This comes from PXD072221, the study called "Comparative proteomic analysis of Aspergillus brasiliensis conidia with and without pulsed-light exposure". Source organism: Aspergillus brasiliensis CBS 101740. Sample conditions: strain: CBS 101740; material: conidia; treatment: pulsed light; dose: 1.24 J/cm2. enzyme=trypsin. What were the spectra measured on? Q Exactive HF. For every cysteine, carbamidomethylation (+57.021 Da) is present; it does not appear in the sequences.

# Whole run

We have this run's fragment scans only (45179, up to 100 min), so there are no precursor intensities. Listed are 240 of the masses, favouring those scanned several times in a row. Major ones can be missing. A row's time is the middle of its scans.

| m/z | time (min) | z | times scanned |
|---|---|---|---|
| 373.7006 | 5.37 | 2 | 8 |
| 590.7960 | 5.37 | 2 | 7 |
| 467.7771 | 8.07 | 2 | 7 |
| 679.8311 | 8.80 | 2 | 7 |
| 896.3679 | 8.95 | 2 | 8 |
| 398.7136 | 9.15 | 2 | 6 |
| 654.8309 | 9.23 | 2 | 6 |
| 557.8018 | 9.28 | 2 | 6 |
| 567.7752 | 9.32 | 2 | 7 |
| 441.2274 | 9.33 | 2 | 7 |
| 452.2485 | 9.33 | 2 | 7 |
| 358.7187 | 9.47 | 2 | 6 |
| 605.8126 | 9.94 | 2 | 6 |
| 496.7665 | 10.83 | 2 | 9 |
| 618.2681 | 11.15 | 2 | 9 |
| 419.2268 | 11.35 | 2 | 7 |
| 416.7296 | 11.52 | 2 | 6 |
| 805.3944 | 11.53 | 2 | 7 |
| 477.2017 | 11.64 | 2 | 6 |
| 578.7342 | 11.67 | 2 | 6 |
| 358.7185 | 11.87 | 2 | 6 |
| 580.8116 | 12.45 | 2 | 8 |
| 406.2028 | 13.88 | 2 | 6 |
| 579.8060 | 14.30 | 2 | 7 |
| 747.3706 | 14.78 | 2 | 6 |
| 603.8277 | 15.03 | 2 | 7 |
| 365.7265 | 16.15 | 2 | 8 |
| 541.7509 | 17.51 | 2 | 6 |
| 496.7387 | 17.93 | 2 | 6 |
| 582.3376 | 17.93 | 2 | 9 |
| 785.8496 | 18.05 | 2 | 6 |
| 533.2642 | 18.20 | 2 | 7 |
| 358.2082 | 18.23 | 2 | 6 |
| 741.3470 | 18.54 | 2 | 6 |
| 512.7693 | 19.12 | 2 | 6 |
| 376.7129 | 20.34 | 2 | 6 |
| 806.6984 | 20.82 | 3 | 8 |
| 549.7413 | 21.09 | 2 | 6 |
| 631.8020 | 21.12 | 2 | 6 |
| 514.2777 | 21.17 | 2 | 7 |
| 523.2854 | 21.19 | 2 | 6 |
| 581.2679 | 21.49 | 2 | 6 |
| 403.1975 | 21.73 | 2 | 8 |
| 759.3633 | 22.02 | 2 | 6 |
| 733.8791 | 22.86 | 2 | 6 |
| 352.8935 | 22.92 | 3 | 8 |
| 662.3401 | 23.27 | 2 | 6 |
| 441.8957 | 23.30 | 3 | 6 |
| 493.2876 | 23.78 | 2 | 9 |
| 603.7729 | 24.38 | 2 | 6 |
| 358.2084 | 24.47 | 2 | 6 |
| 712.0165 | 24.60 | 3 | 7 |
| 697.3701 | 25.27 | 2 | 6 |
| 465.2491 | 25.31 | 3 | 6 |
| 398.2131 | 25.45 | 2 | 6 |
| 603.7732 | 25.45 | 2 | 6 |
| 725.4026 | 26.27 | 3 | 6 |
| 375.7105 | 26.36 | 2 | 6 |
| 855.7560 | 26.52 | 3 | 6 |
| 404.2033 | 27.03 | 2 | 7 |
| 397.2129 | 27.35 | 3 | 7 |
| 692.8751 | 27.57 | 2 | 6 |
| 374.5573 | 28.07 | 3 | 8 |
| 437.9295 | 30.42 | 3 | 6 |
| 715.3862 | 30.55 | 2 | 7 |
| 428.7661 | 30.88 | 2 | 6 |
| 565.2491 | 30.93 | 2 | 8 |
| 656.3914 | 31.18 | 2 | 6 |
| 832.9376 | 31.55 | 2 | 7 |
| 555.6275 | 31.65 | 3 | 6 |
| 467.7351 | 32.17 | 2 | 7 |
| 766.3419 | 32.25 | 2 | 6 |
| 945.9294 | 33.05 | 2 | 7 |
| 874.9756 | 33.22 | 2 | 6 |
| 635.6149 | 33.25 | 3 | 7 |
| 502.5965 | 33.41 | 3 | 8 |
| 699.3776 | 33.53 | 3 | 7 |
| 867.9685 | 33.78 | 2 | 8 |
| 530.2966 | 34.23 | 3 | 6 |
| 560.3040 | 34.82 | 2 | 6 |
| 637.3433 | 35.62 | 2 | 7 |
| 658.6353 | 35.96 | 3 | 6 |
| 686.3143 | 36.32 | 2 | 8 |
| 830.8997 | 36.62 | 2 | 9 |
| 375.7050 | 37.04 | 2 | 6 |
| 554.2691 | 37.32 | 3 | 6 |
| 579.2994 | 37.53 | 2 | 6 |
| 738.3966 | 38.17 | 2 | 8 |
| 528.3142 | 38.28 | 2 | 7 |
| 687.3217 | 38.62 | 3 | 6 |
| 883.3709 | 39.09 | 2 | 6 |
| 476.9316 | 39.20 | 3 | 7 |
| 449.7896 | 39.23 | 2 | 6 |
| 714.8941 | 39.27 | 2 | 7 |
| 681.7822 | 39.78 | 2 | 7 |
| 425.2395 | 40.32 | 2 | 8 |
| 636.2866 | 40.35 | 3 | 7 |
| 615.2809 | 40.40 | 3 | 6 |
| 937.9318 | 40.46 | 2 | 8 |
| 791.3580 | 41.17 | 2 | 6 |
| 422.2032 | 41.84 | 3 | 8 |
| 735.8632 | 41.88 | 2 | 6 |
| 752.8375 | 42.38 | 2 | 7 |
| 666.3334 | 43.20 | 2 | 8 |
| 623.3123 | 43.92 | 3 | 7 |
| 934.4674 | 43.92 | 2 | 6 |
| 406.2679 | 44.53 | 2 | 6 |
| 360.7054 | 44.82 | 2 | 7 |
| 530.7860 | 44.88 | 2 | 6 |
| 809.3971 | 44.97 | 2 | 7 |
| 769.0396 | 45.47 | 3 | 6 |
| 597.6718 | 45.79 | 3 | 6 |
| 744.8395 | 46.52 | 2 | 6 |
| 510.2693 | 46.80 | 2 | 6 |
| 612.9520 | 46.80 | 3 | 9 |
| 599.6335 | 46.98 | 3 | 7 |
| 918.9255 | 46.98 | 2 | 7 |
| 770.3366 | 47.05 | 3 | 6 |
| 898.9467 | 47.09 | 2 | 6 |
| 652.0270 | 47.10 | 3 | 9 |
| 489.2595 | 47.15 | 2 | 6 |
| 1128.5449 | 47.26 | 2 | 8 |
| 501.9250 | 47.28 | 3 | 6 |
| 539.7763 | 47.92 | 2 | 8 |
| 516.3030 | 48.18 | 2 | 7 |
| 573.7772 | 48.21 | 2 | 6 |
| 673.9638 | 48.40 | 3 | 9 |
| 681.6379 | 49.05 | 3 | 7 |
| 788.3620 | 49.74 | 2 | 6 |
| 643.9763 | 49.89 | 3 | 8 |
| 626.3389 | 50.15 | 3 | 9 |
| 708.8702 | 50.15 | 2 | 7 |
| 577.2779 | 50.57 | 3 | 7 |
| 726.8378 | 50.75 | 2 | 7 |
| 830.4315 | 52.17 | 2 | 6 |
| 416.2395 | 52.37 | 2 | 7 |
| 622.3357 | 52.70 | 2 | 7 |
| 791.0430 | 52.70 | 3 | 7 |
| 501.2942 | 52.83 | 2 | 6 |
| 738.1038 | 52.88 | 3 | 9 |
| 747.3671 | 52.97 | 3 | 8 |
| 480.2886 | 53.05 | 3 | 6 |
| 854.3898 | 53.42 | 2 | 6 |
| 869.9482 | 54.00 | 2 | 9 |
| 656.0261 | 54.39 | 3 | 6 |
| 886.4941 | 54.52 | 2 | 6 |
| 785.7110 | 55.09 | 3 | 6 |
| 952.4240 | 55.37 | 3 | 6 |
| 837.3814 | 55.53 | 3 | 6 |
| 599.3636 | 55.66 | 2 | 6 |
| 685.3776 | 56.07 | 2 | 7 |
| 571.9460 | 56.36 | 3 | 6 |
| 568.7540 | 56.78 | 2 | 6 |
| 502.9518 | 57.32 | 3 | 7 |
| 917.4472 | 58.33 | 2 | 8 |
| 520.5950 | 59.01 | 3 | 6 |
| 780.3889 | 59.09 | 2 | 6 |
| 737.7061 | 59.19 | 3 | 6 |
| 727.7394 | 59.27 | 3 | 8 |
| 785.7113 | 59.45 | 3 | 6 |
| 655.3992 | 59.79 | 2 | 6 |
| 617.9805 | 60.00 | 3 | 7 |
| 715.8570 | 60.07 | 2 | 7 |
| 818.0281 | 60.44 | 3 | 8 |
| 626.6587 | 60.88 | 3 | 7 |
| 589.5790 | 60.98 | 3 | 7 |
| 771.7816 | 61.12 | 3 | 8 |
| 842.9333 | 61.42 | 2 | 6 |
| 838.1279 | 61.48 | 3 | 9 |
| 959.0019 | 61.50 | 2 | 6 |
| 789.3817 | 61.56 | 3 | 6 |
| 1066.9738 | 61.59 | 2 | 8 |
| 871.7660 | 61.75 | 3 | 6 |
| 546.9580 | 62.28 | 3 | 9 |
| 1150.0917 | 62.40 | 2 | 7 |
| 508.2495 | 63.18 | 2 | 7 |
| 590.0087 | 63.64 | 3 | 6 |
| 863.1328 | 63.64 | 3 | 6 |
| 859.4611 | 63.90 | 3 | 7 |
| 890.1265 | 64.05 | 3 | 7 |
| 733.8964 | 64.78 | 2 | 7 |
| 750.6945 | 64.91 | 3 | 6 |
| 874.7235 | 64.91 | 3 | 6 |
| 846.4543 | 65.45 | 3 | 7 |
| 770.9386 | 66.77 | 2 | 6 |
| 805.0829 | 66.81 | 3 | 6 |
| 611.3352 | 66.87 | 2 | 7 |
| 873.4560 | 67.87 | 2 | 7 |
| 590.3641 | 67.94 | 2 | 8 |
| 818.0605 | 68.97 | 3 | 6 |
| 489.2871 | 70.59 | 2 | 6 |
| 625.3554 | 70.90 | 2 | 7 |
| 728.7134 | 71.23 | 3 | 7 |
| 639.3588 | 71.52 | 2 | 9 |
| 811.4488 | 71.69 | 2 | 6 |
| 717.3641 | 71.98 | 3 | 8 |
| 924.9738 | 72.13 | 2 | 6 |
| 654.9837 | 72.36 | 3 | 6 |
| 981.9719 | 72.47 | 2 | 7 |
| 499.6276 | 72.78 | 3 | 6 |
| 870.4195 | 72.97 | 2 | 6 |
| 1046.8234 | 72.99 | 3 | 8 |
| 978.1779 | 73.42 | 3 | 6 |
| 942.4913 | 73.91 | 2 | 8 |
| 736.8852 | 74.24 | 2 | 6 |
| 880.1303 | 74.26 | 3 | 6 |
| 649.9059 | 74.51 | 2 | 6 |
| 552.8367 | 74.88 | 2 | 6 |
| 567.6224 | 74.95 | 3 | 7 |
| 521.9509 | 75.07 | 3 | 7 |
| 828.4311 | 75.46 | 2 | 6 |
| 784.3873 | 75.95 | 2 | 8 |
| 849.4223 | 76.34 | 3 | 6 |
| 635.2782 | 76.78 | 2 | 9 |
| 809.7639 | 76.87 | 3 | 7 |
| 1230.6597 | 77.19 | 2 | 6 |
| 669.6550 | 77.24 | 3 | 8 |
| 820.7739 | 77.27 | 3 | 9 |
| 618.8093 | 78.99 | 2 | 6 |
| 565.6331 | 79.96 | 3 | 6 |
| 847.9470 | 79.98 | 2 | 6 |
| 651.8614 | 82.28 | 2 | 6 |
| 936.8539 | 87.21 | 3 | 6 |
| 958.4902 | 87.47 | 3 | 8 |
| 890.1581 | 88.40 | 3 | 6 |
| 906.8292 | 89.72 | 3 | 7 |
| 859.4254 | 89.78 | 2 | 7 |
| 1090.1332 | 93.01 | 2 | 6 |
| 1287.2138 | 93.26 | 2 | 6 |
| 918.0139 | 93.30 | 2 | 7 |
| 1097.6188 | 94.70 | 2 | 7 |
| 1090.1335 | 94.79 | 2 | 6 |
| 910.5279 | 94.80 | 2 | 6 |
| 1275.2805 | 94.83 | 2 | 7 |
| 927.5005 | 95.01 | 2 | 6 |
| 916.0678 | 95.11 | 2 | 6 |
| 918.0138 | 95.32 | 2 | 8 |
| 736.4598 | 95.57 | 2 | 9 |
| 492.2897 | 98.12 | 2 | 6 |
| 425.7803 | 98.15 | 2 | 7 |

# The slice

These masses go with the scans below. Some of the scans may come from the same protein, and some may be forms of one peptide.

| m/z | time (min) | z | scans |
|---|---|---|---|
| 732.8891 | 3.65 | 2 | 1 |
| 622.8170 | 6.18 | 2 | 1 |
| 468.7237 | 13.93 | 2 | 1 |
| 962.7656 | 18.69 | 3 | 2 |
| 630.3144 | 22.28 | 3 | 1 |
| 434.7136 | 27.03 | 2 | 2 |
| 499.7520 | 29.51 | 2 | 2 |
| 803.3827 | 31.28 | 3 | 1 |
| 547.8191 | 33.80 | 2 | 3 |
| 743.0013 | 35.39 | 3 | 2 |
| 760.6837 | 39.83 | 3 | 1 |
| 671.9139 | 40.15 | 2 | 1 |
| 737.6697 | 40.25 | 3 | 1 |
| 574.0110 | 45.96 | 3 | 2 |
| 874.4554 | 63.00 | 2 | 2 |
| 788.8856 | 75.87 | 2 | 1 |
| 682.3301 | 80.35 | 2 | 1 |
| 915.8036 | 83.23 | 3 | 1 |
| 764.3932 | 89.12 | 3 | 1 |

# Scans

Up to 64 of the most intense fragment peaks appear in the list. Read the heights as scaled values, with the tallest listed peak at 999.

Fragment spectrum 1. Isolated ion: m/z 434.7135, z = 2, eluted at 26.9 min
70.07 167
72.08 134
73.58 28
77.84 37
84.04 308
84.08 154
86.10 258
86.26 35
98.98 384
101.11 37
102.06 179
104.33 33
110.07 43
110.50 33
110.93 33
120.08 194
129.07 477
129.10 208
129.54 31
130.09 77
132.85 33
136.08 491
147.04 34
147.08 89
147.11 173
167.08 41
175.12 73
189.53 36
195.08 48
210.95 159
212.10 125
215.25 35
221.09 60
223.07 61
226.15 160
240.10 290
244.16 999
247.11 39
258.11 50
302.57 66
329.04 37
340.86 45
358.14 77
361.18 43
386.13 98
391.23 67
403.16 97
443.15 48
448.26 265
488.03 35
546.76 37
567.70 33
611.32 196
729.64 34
Ions assigned: 244.16 [y2] | 136.08 [imm(Y)] | 84.04 [imm(E-H2O)] | 240.10 [b2-H2O] | 448.26 [y4] | 129.10 [y1-H2O] | 611.32 [y5] | 120.08 [imm(F)] | 102.06 [a1] | 147.11 [y1] | 70.07 [imm(P)] | 226.15 [y2-H2O] | 84.08 [imm(K-NH3)] | 403.16 [b3-H2O] | 130.09 [y1-NH3] | 391.23 [y3] | 221.09 [int YG] | 258.11 [b2] | 101.11 [imm(K)]
First choice: EQYGFPK, 0.99

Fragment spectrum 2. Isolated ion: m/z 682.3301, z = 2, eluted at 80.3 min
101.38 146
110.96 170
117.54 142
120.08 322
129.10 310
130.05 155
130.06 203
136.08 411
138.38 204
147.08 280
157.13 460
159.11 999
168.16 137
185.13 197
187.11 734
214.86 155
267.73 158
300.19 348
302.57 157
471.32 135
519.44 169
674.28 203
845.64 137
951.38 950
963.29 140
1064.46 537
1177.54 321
Ions assigned: 159.11 [a2] | 951.38 [y7] | 187.11 [b2] | 1064.46 [y8] | 136.08 [imm(Y)] | 300.19 [b3] | 120.08 [imm(F)] | 1177.54 [y9] | 147.08 [y1] | 674.28 [y5] | 130.05 [y1-NH3]
First choice: SVLLNYFQTEQ plus a sodium ion in place of a proton (+21.982 Da), site not determined, 0.90

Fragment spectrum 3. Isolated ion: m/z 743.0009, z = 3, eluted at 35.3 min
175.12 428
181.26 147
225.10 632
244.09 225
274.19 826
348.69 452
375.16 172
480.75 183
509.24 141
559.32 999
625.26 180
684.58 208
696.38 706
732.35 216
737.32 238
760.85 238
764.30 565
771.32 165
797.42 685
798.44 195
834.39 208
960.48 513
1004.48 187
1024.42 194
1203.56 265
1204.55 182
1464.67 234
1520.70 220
Ions assigned: 559.32 [y5] | 274.19 [y2] | 696.38 [y6] | 797.42 [y7] | 225.10 [b2] | 764.30 [b7] | 960.48 [y8] | 348.69 [y6++] | 175.12 [y1] | 1203.56 [y10] | 737.32 [prec-NH3+++] | 760.85 [y13++] | 244.09 [int NE] | 1520.70 [y13] | 732.35 [y12++] | 834.39 [y14++] | 1024.42 [b9] | 480.75 [y8++] | 375.16 [int PYN]
First choice: HSM[+15.9949]TSFGPYNEYTHGVEVR, 0.99

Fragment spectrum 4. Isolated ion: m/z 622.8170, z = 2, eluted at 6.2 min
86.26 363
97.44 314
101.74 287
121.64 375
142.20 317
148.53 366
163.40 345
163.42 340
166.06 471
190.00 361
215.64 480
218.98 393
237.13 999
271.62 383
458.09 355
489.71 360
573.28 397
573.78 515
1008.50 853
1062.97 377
Ions assigned: 237.13 [b2] | 1008.50 [y9] | 573.78 [y10++ 13C] | 573.28 [y10++]
First choice: VHFKDESSPAK, 0.55

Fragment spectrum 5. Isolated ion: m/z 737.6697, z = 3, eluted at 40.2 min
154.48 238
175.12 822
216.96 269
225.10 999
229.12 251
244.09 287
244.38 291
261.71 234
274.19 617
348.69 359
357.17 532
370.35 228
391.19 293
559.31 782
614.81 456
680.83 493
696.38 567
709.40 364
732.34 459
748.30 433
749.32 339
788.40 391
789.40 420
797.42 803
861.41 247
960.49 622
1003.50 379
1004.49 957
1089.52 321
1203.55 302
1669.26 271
Against scan 3, the neutral mass is about 15.99 Da lighter. Recurring here: scan 3's y2, y5, y6, y6++, y7, y8, y10 and y12++. Shifted by that mass: that scan's b7 to 748.30.
Ions assigned: 225.10 [b2] | 175.12 [y1] | 797.42 [y7] | 559.31 [y5] | 960.49 [y8] | 274.19 [y2] | 696.38 [y6] | 732.34 [y12++] | 748.30 [b7] | 348.69 [y6++] | 749.32 [b13-H2O++] | 1089.52 [y9] | 1203.55 [y10] | 244.09 [int NE] | 229.12 [int VE]
First choice: HSMTSFGPYNEYTHGVEVR, 0.99

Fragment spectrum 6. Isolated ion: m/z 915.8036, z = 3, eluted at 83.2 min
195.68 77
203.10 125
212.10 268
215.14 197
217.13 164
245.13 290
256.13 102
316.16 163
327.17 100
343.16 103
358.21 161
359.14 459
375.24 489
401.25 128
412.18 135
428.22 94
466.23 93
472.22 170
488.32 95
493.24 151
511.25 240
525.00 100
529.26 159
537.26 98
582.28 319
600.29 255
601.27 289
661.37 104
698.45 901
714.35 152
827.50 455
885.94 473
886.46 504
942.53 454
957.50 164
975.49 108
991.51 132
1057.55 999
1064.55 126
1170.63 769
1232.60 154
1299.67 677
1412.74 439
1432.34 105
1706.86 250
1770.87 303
Ions assigned: 1057.55 [y9] | 698.45 [y6] | 1170.63 [y10] | 1299.67 [y11] | 375.24 [y3] | 885.94 [y15++] | 359.14 [int PNM[+15.9949]] | 827.50 [y7] | 942.53 [y8] | 1412.74 [y12] | 1770.87 [y15] | 245.13 [int PF] | 601.27 [int PNM[+15.9949]LE] | 212.10 [int PN] | 600.29 [b7-H2O] | 215.14 [int IT] | 472.22 [int IPNM[+15.9949]] | 217.13 [int PF-CO] | 957.50 [b10-H2O] | 316.16 [int APF] | 358.21 [y3-NH3] | 529.26 [b6-H2O] | 1064.55 [y18++] | 203.10 [b2] | 343.16 [b4-H2O] | 256.13 [b3-H2O] | 488.32 [y4]
First choice: TTASSVAPFIPNM[+15.9949]LEIDDEPLITVR, 0.99

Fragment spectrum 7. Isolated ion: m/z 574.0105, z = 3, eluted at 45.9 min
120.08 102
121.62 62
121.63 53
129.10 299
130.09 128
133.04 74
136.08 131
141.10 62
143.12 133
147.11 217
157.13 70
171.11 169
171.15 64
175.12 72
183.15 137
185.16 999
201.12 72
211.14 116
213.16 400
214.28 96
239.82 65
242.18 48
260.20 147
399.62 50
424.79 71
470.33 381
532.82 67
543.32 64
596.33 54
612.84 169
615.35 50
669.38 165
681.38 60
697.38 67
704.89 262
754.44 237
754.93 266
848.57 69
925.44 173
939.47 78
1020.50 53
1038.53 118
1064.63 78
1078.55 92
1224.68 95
Ions assigned: 185.16 [a2] | 213.16 [b2] | 470.33 [y4] | 129.10 [y1-H2O] | 754.93 [y13++ 13C] | 704.89 [y12++] | 754.44 [y13++] | 147.11 [y1] | 612.84 [y10++] | 171.11 [int VA] | 669.38 [y11++] | 260.20 [y2] | 183.15 [int IP-CO] | 143.12 [int VA-CO] | 130.09 [y1-NH3] | 211.14 [int IP] | 1224.68 [y10] | 1064.63 [y9] | 133.04 [imm(C(cam))] | 424.79 [y7++] | 848.57 [y7] | 532.82 [y9++]
First choice: LVVALCSEHKIPLIK, 0.99

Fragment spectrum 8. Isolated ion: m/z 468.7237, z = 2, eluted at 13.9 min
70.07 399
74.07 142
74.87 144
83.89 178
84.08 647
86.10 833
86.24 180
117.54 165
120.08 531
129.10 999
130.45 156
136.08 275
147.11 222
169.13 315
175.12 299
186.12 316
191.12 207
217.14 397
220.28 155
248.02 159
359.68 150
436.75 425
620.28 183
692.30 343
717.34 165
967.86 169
Ions assigned: no assignments
First choice: no peptide assigned

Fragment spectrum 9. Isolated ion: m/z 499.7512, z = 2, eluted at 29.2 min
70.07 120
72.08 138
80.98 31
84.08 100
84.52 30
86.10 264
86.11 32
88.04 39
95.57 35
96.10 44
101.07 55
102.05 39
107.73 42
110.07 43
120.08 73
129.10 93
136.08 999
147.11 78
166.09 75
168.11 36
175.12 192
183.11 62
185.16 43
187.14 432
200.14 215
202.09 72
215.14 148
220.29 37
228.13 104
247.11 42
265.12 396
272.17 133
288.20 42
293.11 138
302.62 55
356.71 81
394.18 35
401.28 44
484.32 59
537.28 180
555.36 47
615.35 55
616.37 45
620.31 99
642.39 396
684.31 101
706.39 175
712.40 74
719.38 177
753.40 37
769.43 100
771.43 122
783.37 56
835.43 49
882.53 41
Ions assigned: 136.08 [imm(Y)] | 265.12 [a2] | 642.39 [y6-CH4SO] | 86.10 [imm(L/I)] | 175.12 [y1] | 706.39 [y6] | 293.11 [b2] | 771.43 [y7-CH4SO] | 484.32 [y4-CH4SO] | 835.43 [y7] | 555.36 [y5-CH4SO] | 401.28 [y3] | 288.20 [y2] | 102.05 [imm(E)]
First choice: YESAM[+15.9949]LLR, 0.98

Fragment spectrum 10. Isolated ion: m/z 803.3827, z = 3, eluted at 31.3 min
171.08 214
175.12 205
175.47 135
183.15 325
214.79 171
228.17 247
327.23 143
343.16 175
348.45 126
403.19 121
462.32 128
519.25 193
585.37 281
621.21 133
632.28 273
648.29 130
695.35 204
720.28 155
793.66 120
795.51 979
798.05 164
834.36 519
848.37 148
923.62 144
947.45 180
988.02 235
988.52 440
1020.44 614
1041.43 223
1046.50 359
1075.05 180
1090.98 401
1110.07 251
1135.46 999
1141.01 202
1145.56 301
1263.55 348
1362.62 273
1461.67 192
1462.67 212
Ions assigned: 1135.46 [y9] | 1020.44 [y8] | 834.36 [y7] | 1090.98 [y18++] | 1046.50 [b9] | 1263.55 [y10] | 1145.56 [b10] | 632.28 [y10++] | 1362.62 [y11] | 228.17 [b2] | 1041.43 [y17++] | 1462.67 [y12 13C] | 175.12 [y1] | 519.25 [y4] | 1461.67 [y12] | 947.45 [b8] | 848.37 [b7] | 327.23 [b3] | 648.29 [y5]
First choice: KVVNCSCVVVKDWGEESQER, 0.99

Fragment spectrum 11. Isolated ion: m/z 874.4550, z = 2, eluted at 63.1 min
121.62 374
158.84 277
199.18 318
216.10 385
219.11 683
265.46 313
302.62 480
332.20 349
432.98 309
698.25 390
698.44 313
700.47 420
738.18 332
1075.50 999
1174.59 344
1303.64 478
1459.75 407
Ions assigned: 1075.50 [y11] | 219.11 [b2] | 1303.64 [y13] | 332.20 [b3] | 1174.59 [y12]
First choice: AFLIEVSGGLNESNAAR, 0.90

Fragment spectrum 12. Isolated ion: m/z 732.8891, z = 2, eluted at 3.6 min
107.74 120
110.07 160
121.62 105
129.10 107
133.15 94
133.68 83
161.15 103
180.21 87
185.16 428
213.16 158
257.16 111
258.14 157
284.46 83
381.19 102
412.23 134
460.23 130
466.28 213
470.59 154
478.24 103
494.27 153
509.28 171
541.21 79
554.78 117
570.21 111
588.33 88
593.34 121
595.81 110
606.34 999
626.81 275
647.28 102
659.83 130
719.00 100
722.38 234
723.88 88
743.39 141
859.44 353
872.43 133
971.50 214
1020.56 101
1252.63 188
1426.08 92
Ions assigned: 606.34 [y5] | 185.16 [a2] | 859.44 [b8] | 626.81 [y11++] | 722.38 [b7] | 971.50 [y8] | 466.28 [a5] | 1252.63 [y11] | 509.28 [y4] | 110.07 [imm(H)] | 213.16 [b2] | 258.14 [y2-NH3] | 494.27 [b5] | 743.39 [y6] | 412.23 [y3] | 872.43 [y7] | 460.23 [int PPHQ] | 659.83 [b12++] | 593.34 [b6] | 554.78 [y9++] | 257.16 [y2-H2O] | 595.81 [b11++] | 129.10 [y1-H2O] | 381.19 [int SGHV] | 723.88 [prec-H2O++]
First choice: VISGHVEHPPHQK, 0.99

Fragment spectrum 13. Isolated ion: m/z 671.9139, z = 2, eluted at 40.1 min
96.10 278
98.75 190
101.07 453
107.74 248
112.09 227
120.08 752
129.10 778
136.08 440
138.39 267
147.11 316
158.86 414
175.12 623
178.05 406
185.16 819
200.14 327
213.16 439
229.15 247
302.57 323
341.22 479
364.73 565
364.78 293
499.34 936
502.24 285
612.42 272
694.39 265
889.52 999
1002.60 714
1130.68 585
Ions assigned: 889.52 [y7] | 499.34 [y4] | 185.16 [a2] | 129.10 [y1-H2O] | 1002.60 [y8] | 1130.68 [y9] | 341.22 [b3] | 101.07 [imm(Q)] | 136.08 [imm(Y)] | 213.16 [b2] | 147.11 [y1] | 612.42 [y5] | 112.09 [imm(R-NH3)]
First choice: IVQLNYIPVRK, 0.99

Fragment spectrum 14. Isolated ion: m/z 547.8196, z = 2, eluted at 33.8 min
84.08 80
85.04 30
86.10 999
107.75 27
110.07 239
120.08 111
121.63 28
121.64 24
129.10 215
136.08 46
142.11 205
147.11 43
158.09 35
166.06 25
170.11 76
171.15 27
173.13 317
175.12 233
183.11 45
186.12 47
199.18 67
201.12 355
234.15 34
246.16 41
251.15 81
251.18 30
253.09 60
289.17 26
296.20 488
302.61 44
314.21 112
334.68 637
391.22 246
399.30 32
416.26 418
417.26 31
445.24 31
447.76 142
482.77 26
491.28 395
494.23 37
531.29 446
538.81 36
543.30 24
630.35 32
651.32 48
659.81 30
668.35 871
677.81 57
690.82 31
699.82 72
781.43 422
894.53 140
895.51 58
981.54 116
Ions assigned: 86.10 [imm(L/I)] | 668.35 [y6] | 334.68 [y6++] | 296.20 [b3-H2O] | 531.29 [y5] | 781.43 [y7] | 416.26 [y4] | 491.28 [y9++] | 201.12 [b2] | 173.13 [a2] | 391.22 [y7++] | 110.07 [imm(H)] | 175.12 [y1] | 447.76 [y8++] | 981.54 [y9] | 314.21 [b3] | 251.15 [int IH] | 253.09 [int HD] | 651.32 [y6-NH3] | 183.11 [b2-H2O] | 246.16 [y2] | 538.81 [prec-H2O++] | 158.09 [y1-NH3]
First choice: ISLIHDGLAR, 0.99

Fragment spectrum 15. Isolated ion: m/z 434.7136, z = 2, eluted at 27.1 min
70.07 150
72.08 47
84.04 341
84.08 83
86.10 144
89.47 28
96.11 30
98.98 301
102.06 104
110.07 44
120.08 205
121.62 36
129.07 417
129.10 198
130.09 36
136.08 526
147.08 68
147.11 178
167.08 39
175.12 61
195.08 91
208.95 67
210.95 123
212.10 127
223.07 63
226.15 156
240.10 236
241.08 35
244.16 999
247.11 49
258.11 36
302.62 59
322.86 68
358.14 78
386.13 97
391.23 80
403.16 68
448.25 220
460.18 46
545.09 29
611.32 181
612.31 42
Same precursor as scan 1 and at about the same time. Shared peaks include that scan's b2, y1, y2, y3, y4 and y5.
Ions assigned: 244.16 [y2] | 136.08 [imm(Y)] | 84.04 [imm(E-H2O)] | 240.10 [b2-H2O] | 448.25 [y4] | 120.08 [imm(F)] | 129.10 [y1-H2O] | 611.32 [y5] | 147.11 [y1] | 226.15 [y2-H2O] | 70.07 [imm(P)] | 102.06 [a1] | 84.08 [imm(K-NH3)] | 391.23 [y3] | 403.16 [b3-H2O] | 460.18 [b4-H2O] | 258.11 [b2] | 130.09 [y1-NH3] | 241.08 [b2-NH3]
First choice: EQYGFPK, 0.99

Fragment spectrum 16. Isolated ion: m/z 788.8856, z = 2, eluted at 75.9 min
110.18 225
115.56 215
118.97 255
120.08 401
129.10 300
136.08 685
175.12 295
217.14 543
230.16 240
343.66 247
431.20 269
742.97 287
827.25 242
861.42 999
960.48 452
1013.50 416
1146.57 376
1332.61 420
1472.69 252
Ions assigned: 861.42 [y7] | 217.14 [a2] | 960.48 [y8] | 1146.57 [y9] | 175.12 [y1] | 431.20 [b4]
First choice: MLGEWVGLCQLDR, 0.90

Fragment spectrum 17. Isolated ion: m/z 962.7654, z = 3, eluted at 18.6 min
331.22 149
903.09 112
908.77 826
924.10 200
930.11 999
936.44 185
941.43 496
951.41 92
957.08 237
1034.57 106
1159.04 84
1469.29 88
Ions assigned: no assignments
First choice: unknown

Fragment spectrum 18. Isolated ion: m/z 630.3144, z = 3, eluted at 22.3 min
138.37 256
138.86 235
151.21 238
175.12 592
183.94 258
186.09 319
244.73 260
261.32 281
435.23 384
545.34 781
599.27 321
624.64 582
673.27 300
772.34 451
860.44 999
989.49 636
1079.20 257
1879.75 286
Ions assigned: 860.44 [y8] | 545.34 [y5] | 989.49 [y9] | 175.12 [y1] | 624.64 [prec-NH3+++] | 772.34 [b8] | 599.27 [b12-H2O++] | 673.27 [b7]
First choice: DGGDKEAVKEGEEASIVR, 0.90

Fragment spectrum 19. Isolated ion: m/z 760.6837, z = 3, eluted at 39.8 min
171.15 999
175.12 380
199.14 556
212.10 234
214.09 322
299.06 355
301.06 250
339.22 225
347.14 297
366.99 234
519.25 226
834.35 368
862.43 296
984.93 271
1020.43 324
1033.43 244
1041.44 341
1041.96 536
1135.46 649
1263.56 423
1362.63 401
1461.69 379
Compared with scan 10, the neutral mass is about 128.10 Da lighter. Recurring here: scan 10's y4, y7, y8, y9, y10, y11, y12 and y17++. Shifted by that mass: scan 10's b3 to 199.14 (b2 here).
Ions assigned: 171.15 [a2] | 1135.46 [y9] | 199.14 [b2] | 1041.96 [y17++ 13C] | 1263.56 [y10] | 1362.63 [y11] | 175.12 [y1] | 1461.69 [y12] | 834.35 [y7] | 1041.44 [y17++] | 1020.43 [y8] | 347.14 [int SCV] | 519.25 [y4]
First choice: VVNCSCVVVKDWGEESQER, 0.99

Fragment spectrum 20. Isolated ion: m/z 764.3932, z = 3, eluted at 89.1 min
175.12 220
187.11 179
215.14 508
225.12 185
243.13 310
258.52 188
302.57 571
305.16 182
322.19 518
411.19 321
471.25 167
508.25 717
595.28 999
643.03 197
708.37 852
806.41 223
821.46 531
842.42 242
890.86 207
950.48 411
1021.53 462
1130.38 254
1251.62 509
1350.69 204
Ions assigned: 595.28 [y5] | 708.37 [y6] | 508.25 [y4] | 821.46 [y7] | 322.19 [y2] | 1251.62 [y11] | 215.14 [a2] | 1021.53 [y9] | 950.48 [y8] | 411.19 [b4-H2O] | 243.13 [b2] | 842.42 [b9] | 175.12 [y1] | 1350.69 [y12] | 225.12 [b2-H2O] | 305.16 [y2-NH3]
First choice: ELADLGATAVVTEAELLSGEFR, 0.90

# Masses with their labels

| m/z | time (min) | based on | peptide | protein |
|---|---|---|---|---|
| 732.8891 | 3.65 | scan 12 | VISGHVEHPPHQK | Acetoacetate decarboxylase (A0A1L9U340) |
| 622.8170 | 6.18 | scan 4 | VHFKDESSPAK (uncertain) | ACT domain-containing protein (A0A1L9URV1), if the peptide is right |
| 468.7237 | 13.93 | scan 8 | unknown | - |
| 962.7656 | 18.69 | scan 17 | unknown | - |
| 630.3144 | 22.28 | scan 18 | DGGDKEAVKEGEEASIVR | Nicotinate-nucleotide pyrophosphorylase [carboxylating] (A0A1L9V376) |
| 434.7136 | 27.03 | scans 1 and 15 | EQYGFPK | Acetoacetate decarboxylase (A0A1L9U340) |
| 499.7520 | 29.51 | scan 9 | YESAM[+15.9949]LLR | Acetoacetate decarboxylase (A0A1L9U340) |
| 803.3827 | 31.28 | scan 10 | KVVNCSCVVVKDWGEESQER | 40S ribosomal protein S12 (A0A1L9UG09) |
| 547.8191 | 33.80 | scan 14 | ISLIHDGLAR | 40S ribosomal protein S12 (A0A1L9UG09) |
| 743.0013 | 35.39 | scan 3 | HSM[+15.9949]TSFGPYNEYTHGVEVR | Acetoacetate decarboxylase (A0A1L9U340) |
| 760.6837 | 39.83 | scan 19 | VVNCSCVVVKDWGEESQER | 40S ribosomal protein S12 (A0A1L9UG09) |
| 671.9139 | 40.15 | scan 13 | IVQLNYIPVRK | Acetoacetate decarboxylase (A0A1L9U340) |
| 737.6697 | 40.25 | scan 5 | HSMTSFGPYNEYTHGVEVR | Acetoacetate decarboxylase (A0A1L9U340) |
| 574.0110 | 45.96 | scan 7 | LVVALCSEHKIPLIK | 40S ribosomal protein S12 (A0A1L9UG09) |
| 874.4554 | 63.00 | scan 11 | AFLIEVSGGLNESNAAR | Nicotinate-nucleotide pyrophosphorylase [carboxylating] (A0A1L9V376) |
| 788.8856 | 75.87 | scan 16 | MLGEWVGLCQLDR | 40S ribosomal protein S12 (A0A1L9UG09) |
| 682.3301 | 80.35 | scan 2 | SVLLNYFQTEQ + a sodium ion in place of a proton (+21.982 Da) (site open) | 40S ribosomal protein S12 (A0A1L9UG09) |
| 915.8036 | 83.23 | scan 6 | TTASSVAPFIPNM[+15.9949]LEIDDEPLITVR | Acetoacetate decarboxylase (A0A1L9U340) |
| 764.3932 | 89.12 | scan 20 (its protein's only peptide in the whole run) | ELADLGATAVVTEAELLSGEFR | enoyl-[acyl-carrier-protein] reductase (A0A1L9UUG7) (rests on one peptide) |

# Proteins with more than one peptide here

- Scans 1, 3, 5, 6, 9, 12, 13 and 15: 6 peptides of Acetoacetate decarboxylase (ASPBRDRAFT_666359, A0A1L9U340). These scans cover residues 39-63, 67-85, 110-116, 135-158 and 231-238 of its 253 residues.
- Scans 2, 7, 10, 14, 16 and 19: 6 peptides of 40S ribosomal protein S12 (ASPBRDRAFT_197296, A0A1L9UG09). These scans cover residues 1335-1344, 1375-1389, 1395-1407 and 1413-1443 of its 1443 residues.
- Scans 11 and 18: 2 peptides of Nicotinate-nucleotide pyrophosphorylase [carboxylating] (ASPBRDRAFT_114727, A0A1L9V376). These scans cover residues 187-204 and 271-287 of its 317 residues.